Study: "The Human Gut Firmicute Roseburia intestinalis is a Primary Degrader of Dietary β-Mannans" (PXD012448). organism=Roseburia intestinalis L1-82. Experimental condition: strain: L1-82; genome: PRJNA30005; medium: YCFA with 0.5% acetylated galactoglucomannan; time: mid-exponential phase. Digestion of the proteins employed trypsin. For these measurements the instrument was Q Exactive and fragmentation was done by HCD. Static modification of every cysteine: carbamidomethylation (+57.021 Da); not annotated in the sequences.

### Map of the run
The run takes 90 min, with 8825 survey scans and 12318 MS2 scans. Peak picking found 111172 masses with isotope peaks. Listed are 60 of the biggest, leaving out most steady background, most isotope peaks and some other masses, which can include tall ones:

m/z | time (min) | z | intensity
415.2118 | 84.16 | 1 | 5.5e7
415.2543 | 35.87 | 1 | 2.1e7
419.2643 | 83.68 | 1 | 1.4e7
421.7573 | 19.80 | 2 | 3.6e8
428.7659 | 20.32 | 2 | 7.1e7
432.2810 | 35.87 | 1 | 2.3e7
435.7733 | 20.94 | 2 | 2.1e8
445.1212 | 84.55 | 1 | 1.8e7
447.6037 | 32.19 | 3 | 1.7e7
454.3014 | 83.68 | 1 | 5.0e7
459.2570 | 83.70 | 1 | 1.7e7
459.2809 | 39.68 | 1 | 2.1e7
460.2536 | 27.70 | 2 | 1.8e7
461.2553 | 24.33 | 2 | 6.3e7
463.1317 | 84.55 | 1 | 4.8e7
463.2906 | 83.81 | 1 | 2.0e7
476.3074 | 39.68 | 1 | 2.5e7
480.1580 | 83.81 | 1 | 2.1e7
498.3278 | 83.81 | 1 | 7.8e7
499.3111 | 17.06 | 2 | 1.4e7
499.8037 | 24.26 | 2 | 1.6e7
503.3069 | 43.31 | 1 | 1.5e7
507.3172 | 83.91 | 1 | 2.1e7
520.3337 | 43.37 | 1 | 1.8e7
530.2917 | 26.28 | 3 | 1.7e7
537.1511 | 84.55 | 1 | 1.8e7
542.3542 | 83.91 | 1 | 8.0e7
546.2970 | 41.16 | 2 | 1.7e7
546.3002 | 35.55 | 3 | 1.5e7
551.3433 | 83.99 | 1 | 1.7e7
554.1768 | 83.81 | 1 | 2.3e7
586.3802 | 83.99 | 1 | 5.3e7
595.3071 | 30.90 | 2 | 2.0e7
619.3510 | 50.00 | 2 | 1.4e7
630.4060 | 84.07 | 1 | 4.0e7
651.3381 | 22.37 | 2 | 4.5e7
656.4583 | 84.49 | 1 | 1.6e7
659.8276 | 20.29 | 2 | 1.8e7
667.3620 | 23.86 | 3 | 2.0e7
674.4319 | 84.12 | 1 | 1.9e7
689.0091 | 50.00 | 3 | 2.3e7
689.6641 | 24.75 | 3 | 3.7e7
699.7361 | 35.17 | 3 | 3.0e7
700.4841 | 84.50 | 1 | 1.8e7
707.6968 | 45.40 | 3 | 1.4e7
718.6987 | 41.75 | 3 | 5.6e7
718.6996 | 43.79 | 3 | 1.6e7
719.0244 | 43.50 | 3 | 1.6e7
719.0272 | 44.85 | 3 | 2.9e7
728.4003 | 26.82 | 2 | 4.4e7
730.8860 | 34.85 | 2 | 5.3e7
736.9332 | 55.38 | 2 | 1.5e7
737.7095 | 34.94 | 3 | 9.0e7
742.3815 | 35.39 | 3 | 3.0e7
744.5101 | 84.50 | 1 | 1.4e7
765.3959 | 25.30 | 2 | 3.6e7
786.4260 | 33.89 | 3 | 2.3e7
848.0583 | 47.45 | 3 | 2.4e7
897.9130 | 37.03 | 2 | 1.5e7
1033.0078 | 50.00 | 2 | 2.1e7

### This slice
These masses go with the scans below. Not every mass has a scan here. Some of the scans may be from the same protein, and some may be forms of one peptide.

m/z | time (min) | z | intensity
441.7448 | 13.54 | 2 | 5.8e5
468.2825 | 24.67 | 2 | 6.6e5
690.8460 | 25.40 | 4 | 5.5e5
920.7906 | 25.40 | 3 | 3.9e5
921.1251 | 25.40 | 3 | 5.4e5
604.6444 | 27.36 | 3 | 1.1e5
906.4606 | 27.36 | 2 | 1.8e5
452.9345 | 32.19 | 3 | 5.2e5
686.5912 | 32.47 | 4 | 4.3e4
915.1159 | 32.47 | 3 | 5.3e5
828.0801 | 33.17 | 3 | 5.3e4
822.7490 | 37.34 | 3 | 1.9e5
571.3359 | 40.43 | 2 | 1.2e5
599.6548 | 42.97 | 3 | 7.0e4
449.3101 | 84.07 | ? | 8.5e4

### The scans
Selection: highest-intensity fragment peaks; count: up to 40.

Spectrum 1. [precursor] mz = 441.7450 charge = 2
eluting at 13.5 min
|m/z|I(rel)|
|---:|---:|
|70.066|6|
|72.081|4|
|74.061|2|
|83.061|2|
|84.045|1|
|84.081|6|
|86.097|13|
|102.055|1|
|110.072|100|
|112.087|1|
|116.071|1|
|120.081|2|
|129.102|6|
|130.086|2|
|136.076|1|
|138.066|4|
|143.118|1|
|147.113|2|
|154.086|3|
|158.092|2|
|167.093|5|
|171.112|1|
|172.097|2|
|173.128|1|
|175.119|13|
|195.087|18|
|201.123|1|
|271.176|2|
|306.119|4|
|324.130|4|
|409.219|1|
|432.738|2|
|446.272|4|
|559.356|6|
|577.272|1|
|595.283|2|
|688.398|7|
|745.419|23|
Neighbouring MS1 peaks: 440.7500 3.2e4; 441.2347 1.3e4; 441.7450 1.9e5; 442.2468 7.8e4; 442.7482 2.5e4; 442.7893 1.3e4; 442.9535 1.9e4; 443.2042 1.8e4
Best candidate: HGEISAIR (confidence 0.99)
Ions assigned: 175.119 -> y1 +R, 446.272 -> y4 +SAI, 559.356 -> y5 +I, 688.398 -> y6 +E, 745.419 -> y7 +G, 195.087 -> b2 +HG, 324.130 -> b3 +E, 595.283 -> b6 +ISA, 158.092 -> y1-NH3, 271.176 -> y2-NH3, 306.119 -> b3-H2O, 577.272 -> b6-H2O, 167.093 -> a2, 432.738 -> prec-H2O 2+, 173.128 -> internal IS-CO, 201.123 -> internal IS, 84.045 -> imm E-H2O, 86.097 -> imm L/I, 102.055 -> imm E, 110.072 -> imm H, 112.087 -> imm R-NH3

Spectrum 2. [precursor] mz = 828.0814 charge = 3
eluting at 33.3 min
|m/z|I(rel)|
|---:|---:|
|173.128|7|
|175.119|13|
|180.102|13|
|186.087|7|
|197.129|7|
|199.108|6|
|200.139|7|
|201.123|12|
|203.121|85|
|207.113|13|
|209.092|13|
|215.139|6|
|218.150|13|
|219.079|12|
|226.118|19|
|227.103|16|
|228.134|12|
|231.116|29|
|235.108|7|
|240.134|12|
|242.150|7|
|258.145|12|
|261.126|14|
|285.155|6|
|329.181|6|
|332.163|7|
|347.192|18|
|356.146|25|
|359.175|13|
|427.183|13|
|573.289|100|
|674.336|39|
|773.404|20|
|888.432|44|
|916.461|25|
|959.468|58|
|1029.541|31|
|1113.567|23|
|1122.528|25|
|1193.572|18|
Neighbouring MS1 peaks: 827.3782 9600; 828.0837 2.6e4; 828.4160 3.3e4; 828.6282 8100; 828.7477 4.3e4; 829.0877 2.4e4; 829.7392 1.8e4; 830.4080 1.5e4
Best candidate: MVQTNDKVIIM[+15.9949]AYADVTPEEAK (confidence 0.99)
Ions assigned: 218.150 -> y2 +AK, 347.192 -> y3 +E, 573.289 -> y5 +PE, 674.336 -> y6 +T, 773.404 -> y7 +V, 888.432 -> y8 +D, 959.468 -> y9 +A, 1122.528 -> y10 +Y, 1193.572 -> y11 +A, 231.116 -> b2 +MV, 359.175 -> b3 +Q, 916.461 -> b8, 1029.541 -> b9 +I, 200.139 -> y2-H2O, 201.123 -> y2-NH3, 329.181 -> y3-H2O, 203.121 -> a2, 199.108 -> internal TP, 207.113 -> internal AY-CO, 209.092 -> internal PE-H2O, 219.079 -> internal M[+15.9949]A, 227.103 -> internal PE, 228.134 -> internal VQ, 235.108 -> internal AY, 261.126 -> internal IM[+15.9949], 332.163 -> internal IM[+15.9949]A, 356.146 -> internal PEE, 427.183 -> internal PEEA

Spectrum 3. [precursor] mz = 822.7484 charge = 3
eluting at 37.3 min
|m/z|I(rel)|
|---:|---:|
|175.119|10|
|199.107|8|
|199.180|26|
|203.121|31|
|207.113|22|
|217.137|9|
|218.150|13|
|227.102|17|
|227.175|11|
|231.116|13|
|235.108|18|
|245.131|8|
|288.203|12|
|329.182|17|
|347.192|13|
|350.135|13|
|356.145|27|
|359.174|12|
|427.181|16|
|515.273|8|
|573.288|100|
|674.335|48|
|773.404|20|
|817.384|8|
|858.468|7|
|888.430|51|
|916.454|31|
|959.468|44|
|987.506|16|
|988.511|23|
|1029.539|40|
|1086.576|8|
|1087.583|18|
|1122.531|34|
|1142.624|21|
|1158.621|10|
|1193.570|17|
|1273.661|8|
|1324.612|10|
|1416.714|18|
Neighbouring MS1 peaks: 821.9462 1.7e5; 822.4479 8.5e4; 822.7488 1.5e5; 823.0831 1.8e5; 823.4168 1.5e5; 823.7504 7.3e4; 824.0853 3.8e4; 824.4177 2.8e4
Relative to scan 2, this peptide measures about 16.00 Da lighter. Shared peaks include scan 2's y3, y5, y6, y7, y8, y9, y10 and y11.
Best candidate: MVQTNDKVIIMAYADVTPEEAK (confidence 0.99)
Ions assigned: 218.150 -> y2 +AK, 347.192 -> y3 +E, 573.288 -> y5 +PE, 674.335 -> y6 +T, 773.404 -> y7 +V, 888.430 -> y8 +D, 959.468 -> y9 +A, 1122.531 -> y10 +Y, 1193.570 -> y11 +A, 1324.612 -> y12 +M, 231.116 -> b2 +MV, 359.174 -> b3 +Q, 817.384 -> b7, 916.454 -> b8 +V, 1029.539 -> b9 +I, 515.273 -> b9 2+, 1142.624 -> b10 +I, 1273.661 -> b11 +M, 329.182 -> y3-H2O, 203.121 -> a2, 199.107 -> internal TP, 199.180 -> internal II-CO, 207.113 -> internal AY-CO, 217.137 -> internal IM-CO, 227.102 -> internal PE, 227.175 -> internal II, 235.108 -> internal AY, 245.131 -> internal IM, 350.135 -> internal YAD, 356.145 -> internal PEE, 427.181 -> internal PEEA

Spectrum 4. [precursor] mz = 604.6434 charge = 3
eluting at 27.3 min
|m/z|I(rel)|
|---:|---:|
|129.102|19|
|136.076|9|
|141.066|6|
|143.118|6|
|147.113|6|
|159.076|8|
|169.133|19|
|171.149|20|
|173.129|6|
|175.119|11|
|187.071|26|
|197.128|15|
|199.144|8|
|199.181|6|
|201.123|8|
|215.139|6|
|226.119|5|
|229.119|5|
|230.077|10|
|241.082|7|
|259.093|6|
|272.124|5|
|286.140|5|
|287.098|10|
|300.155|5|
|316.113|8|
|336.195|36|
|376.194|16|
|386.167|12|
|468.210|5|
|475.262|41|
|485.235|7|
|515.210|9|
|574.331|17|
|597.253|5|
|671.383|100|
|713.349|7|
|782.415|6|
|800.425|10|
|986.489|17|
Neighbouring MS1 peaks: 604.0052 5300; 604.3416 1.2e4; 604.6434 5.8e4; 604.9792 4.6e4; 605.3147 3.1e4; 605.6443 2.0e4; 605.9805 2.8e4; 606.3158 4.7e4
Best candidate: VVNDGVEIGEEPVVNSR (confidence 0.99)
Ions assigned: 175.119 -> y1 +R, 376.194 -> y3 +NS, 475.262 -> y4 +V, 574.331 -> y5 +V, 671.383 -> y6 +P, 336.195 -> y6 2+, 800.425 -> y7 +E, 986.489 -> y9 +GE, 199.144 -> b2 +VV, 485.235 -> b5 +NDG, 713.349 -> b7 +VE, 782.415 -> y7-H2O, 468.210 -> b5-NH3, 171.149 -> a2, 159.076 -> internal GE-CO, 169.133 -> internal PV-CO, 187.071 -> internal GE, 197.128 -> internal PV, 201.123 -> internal VE-CO, 229.119 -> internal VE, 230.077 -> internal ND, 241.082 -> internal EE-H2O, 259.093 -> internal EE, 272.124 -> internal DGV, 286.140 -> internal GVE, 287.098 -> internal NDG, 300.155 -> internal EIG, 316.113 -> internal GEE, 386.167 -> internal VNDG

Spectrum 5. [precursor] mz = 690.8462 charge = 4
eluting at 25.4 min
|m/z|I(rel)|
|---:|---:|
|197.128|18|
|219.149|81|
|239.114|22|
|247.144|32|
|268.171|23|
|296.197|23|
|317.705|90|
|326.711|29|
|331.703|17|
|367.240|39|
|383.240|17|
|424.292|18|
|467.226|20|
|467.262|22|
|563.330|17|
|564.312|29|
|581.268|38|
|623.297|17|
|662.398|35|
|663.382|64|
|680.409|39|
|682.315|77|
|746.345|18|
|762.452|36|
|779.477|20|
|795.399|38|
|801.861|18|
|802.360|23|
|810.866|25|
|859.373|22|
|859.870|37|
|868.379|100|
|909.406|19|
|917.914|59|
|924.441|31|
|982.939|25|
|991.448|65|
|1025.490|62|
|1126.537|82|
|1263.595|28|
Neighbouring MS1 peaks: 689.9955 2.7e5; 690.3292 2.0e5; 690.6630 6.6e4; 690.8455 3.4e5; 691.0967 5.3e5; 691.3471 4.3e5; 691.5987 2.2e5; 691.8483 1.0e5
Best candidate: QQKPVVVFVDENNHTTEITNYER (confidence 0.99)
Ions assigned: 467.226 -> y3 +YER, 581.268 -> y4 +N, 682.315 -> y5 +T, 795.399 -> y6 +I, 924.441 -> y7 +E, 1025.490 -> y8 +T, 1126.537 -> y9 +T, 1263.595 -> y10 +H, 746.345 -> y12 2+ +NN, 810.866 -> y13 2+ +E, 868.379 -> y14 2+ +D, 917.914 -> y15 2+ +V, 991.448 -> y16 2+ +F, 680.409 -> b6, 779.477 -> b7 +V, 623.297 -> y10-H2O 2+, 801.861 -> y13-H2O 2+, 802.360 -> y13-NH3 2+, 859.373 -> y14-H2O 2+, 859.870 -> y14-NH3 2+, 909.406 -> y15-NH3 2+, 982.939 -> y16-NH3 2+, 239.114 -> b2-H2O, 563.330 -> b5-H2O, 564.312 -> b5-NH3, 662.398 -> b6-H2O, 663.382 -> b6-NH3, 331.703 -> b6-H2O 2+, 762.452 -> b7-NH3, 197.128 -> internal PV, 219.149 -> internal VF-CO, 247.144 -> internal VF, 296.197 -> internal PVV, 424.292 -> internal KPVV

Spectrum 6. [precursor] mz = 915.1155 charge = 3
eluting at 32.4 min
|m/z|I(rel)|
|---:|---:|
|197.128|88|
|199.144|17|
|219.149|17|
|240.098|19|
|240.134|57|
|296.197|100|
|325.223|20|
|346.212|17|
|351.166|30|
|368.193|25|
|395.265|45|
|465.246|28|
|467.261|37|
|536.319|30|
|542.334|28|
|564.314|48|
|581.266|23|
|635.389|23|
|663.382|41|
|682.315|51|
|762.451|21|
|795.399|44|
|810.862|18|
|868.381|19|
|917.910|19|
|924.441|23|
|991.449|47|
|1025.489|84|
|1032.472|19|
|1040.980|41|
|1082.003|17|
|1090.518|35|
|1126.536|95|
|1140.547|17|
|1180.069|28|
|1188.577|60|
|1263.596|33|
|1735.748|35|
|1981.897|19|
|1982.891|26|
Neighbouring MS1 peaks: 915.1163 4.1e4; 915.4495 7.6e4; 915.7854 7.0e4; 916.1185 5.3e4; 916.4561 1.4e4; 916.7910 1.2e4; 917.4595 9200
Relative to scan 5, the neutral mass is about 17.03 Da lighter. Recurring here: scan 5's y7, y8, y9, y10, y13 2+, y14 2+, y15 2+ and y16 2+. Shifted by that mass: scan 5's b6 to 663.382, b7 to 762.451.
Best candidate: [-17.0265]-QQKPVVVFVDENNHTTEITNYER (confidence 0.99)
Ions assigned: 581.266 -> y4, 682.315 -> y5 +T, 795.399 -> y6 +I, 924.441 -> y7 +E, 1025.489 -> y8 +T, 1126.536 -> y9 +T, 1263.596 -> y10 +H, 810.862 -> y13 2+ +ENN, 1735.748 -> y14 +D, 868.381 -> y14 2+, 917.910 -> y15 2+ +V, 1981.897 -> y16 +F, 991.449 -> y16 2+, 1040.980 -> y17 2+ +V, 1090.518 -> y18 2+ +V, 1188.577 -> y20 2+ +PV, 240.098 -> b2 +[-17.0265]-QQ, 368.193 -> b3 +K, 465.246 -> b4 +P, 564.314 -> b5 +V, 663.382 -> b6 +V, 762.451 -> b7 +V, 1032.472 -> y17-NH3 2+, 1082.003 -> y18-NH3 2+, 1180.069 -> y20-NH3 2+, 351.166 -> b3-NH3, 536.319 -> a5, 635.389 -> a6, 197.128 -> internal PV, 199.144 -> internal VV, 296.197 -> internal PVV, 325.223 -> internal KPV, 346.212 -> internal VVF, 395.265 -> internal PVVV, 542.334 -> internal PVVVF, 1982.891 -> y16 M+1

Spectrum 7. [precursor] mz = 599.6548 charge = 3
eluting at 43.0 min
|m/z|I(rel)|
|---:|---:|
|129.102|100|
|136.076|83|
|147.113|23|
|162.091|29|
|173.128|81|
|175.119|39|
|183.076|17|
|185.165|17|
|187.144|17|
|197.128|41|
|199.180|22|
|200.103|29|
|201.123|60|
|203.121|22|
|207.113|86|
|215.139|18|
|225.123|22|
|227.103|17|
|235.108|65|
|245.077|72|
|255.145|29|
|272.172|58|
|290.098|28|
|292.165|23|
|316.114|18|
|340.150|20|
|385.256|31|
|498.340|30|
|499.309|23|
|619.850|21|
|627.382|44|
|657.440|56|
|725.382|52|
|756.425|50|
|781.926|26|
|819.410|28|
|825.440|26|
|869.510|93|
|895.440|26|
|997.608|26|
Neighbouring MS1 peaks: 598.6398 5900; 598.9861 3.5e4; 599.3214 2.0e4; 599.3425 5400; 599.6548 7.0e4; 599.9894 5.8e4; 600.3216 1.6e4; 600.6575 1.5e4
Best candidate: unidentified

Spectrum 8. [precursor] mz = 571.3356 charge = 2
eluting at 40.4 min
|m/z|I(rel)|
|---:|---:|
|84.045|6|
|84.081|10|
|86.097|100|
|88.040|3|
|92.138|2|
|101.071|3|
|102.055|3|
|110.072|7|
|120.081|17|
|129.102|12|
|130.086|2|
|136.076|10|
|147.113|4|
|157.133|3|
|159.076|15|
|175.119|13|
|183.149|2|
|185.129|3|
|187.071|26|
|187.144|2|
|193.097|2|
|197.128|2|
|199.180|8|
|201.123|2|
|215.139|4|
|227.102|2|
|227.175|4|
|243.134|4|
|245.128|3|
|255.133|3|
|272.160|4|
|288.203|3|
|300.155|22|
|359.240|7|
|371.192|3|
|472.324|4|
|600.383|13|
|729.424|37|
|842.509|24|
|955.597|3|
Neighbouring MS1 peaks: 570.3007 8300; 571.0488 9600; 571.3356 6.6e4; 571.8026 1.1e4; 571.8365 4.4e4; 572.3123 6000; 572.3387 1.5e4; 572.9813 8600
Best candidate: DALIEQIAIR (confidence 0.99)
Ions assigned: 175.119 -> y1 +R, 288.203 -> y2 +I, 359.240 -> y3 +A, 472.324 -> y4 +I, 600.383 -> y5 +Q, 729.424 -> y6 +E, 842.509 -> y7 +I, 955.597 -> y8 +L, 187.071 -> b2 +DA, 300.155 -> b3 +L, 88.040 -> a1, 159.076 -> a2, 272.160 -> a3, 157.133 -> internal AL-CO, 185.129 -> internal AL, 199.180 -> internal LI-CO, 215.139 -> internal IE-CO, 227.175 -> internal LI, 243.134 -> internal IE, 371.192 -> internal IEQ, 84.045 -> imm E-H2O, 86.097 -> imm L/I, 101.071 -> imm Q, 102.055 -> imm E

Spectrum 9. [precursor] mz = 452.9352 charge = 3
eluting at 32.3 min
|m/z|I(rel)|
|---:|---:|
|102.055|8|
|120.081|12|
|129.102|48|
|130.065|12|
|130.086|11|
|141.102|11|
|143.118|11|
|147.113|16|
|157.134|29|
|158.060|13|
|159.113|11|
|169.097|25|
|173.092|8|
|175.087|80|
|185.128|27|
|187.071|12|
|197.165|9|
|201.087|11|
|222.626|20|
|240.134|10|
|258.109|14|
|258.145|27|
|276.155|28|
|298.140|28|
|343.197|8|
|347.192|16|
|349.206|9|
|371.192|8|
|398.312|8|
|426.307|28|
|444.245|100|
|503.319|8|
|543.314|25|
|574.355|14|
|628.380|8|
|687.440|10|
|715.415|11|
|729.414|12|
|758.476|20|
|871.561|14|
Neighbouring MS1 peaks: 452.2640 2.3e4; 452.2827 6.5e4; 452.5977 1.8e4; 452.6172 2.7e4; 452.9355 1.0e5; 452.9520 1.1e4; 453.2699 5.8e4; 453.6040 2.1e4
Best candidate: DALIEQIAIRSK (confidence 0.60) or anything else (confidence 0.40)
Ions assigned: 147.113 -> y1 +K, 687.440 -> y6, 187.071 -> b2 +DA, 129.102 -> y1-H2O, 130.086 -> y1-NH3, 102.055 -> imm E

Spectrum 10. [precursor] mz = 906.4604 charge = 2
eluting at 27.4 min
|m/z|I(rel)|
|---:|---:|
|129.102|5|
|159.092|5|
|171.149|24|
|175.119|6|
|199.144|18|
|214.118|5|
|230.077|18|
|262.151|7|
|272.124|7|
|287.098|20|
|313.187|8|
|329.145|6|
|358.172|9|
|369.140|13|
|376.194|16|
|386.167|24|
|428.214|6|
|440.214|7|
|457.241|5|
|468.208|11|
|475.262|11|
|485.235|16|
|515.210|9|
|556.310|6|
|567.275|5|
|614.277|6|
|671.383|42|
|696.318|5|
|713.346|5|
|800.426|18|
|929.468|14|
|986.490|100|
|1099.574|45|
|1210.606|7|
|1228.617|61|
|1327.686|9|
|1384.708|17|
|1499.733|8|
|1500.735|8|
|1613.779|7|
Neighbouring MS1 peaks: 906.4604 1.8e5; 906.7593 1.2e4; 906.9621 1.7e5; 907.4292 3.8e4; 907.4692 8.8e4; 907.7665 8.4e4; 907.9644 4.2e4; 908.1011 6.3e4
The same neutral mass as scan 4, in a different charge state and at about the same time. Recurring here: scan 4's b5, b7, y1, y3, y4, y6, y7 and y9.
Best candidate: VVNDGVEIGEEPVVNSR (confidence 0.99)
Ions assigned: 175.119 -> y1 +R, 262.151 -> y2 +S, 376.194 -> y3 +N, 475.262 -> y4 +V, 671.383 -> y6 +PV, 800.426 -> y7 +E, 929.468 -> y8 +E, 986.490 -> y9 +G, 1099.574 -> y10 +I, 1228.617 -> y11 +E, 1327.686 -> y12 +V, 1384.708 -> y13 +G, 1499.733 -> y14 +D, 1613.779 -> y15 +N, 199.144 -> b2 +VV, 313.187 -> b3 +N, 428.214 -> b4 +D, 485.235 -> b5 +G, 713.346 -> b7 +VE, 1210.606 -> y11-H2O, 468.208 -> b5-NH3, 567.275 -> b6-NH3, 696.318 -> b7-NH3, 171.149 -> a2, 457.241 -> a5, 214.118 -> internal VN, 230.077 -> internal ND, 272.124 -> internal DGV, 287.098 -> internal NDG, 329.145 -> internal VND, 386.167 -> internal VNDG, 1500.735 -> y14 M+1

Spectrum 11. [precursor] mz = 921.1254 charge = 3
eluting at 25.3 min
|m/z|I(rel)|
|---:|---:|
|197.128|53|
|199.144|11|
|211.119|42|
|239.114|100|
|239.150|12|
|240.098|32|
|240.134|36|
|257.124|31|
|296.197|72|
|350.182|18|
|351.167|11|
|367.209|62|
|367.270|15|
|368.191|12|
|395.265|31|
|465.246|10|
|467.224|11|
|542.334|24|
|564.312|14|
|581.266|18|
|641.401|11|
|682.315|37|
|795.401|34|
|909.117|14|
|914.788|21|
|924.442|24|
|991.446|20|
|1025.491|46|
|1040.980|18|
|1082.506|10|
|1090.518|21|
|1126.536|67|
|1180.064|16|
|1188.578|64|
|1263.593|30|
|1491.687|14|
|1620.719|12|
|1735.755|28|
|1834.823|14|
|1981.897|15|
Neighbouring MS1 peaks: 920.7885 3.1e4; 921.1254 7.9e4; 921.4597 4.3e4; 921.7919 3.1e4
Best candidate: QQKPVVVFVDENNHTTEITNYER via the M+1 peak (confidence 0.99)
Ions assigned: 467.224 -> y3 +YER, 581.266 -> y4 +N, 682.315 -> y5 +T, 795.401 -> y6 +I, 924.442 -> y7 +E, 1025.491 -> y8 +T, 1126.536 -> y9 +T, 1263.593 -> y10 +H, 1491.687 -> y12 +NN, 1620.719 -> y13 +E, 1735.755 -> y14 +D, 1834.823 -> y15 +V, 1981.897 -> y16 +F, 991.446 -> y16 2+, 1040.980 -> y17 2+ +V, 1090.518 -> y18 2+ +V, 1188.578 -> y20 2+ +PV, 257.124 -> b2 +QQ, 1180.064 -> y20-NH3 2+, 239.114 -> b2-H2O, 240.098 -> b2-NH3, 367.209 -> b3-H2O, 368.191 -> b3-NH3, 465.246 -> b4-NH3, 564.312 -> b5-NH3, 914.788 -> prec-H2O 3+, 197.128 -> internal PV, 199.144 -> internal VV, 296.197 -> internal PVV, 395.265 -> internal PVVV, 542.334 -> internal PVVVF, 641.401 -> internal PVVVFV

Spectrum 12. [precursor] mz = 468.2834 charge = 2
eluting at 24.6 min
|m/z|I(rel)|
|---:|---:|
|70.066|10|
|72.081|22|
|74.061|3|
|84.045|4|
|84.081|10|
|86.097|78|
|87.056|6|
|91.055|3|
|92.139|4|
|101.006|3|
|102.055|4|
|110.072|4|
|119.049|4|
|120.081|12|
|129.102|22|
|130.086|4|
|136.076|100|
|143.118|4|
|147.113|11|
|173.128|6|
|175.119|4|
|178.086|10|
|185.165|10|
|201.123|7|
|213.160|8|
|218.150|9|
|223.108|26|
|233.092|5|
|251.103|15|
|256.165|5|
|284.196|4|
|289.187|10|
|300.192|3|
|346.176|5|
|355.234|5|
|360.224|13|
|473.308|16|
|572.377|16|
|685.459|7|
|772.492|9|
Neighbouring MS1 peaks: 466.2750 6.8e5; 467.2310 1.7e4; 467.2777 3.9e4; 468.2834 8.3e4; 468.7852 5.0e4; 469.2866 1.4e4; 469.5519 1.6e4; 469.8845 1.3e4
Best candidate: YSIVIAAAK (confidence 0.99)
Ions assigned: 147.113 -> y1 +K, 218.150 -> y2 +A, 289.187 -> y3 +A, 360.224 -> y4 +A, 473.308 -> y5 +I, 572.377 -> y6 +V, 685.459 -> y7 +I, 772.492 -> y8 +S, 251.103 -> b2 +YS, 129.102 -> y1-H2O, 130.086 -> y1-NH3, 201.123 -> y2-NH3, 233.092 -> b2-H2O, 346.176 -> b3-H2O, 223.108 -> a2, 185.165 -> internal IV-CO, 213.160 -> internal IV, 256.165 -> internal IAA, 284.196 -> internal VIA, 300.192 -> internal SIV, 355.234 -> internal VIAA, 72.081 -> imm V, 84.081 -> imm K-NH3, 86.097 -> imm L/I, 136.076 -> imm Y

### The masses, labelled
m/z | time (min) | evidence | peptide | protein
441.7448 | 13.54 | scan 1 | HGEISAIR | panD
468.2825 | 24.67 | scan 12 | YSIVIAAAK | rpoZ
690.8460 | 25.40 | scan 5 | QQKPVVVFVDENNHTTEITNYER | panD
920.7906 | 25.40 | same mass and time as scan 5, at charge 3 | QQKPVVVFVDENNHTTEITNYER | panD
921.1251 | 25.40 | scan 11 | QQKPVVVFVDENNHTTEITNYER via the M+1 peak | panD
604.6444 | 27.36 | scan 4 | VVNDGVEIGEEPVVNSR | rpoZ
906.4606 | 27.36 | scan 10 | VVNDGVEIGEEPVVNSR | rpoZ
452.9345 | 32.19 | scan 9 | DALIEQIAIRSK (uncertain) | Hyaluronan synthase (A0AAQ2UB96), if the peptide is right
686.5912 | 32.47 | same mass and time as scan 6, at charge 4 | [-17.0265]-QQKPVVVFVDENNHTTEITNYER | panD
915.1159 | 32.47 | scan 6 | [-17.0265]-QQKPVVVFVDENNHTTEITNYER | panD
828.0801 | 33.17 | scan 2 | MVQTNDKVIIM[+15.9949]AYADVTPEEAK | panD
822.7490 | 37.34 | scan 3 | MVQTNDKVIIMAYADVTPEEAK | panD
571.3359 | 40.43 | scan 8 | DALIEQIAIR | Hyaluronan synthase (A0AAQ2UB96)
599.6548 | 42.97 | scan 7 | not assigned | -
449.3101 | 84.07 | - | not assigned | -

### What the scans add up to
- Scans 1, 2, 3, 5, 6 and 11: 3 peptides of Aspartate 1-decarboxylase (panD, A0AAQ2UB08). These scans cover residues 78-130 of its 130 residues.
- Scans 4, 10 and 12: 2 peptides of DNA-directed RNA polymerase subunit omega (rpoZ, C7G7Q1). These scans cover residues 20-45 of its 89 residues.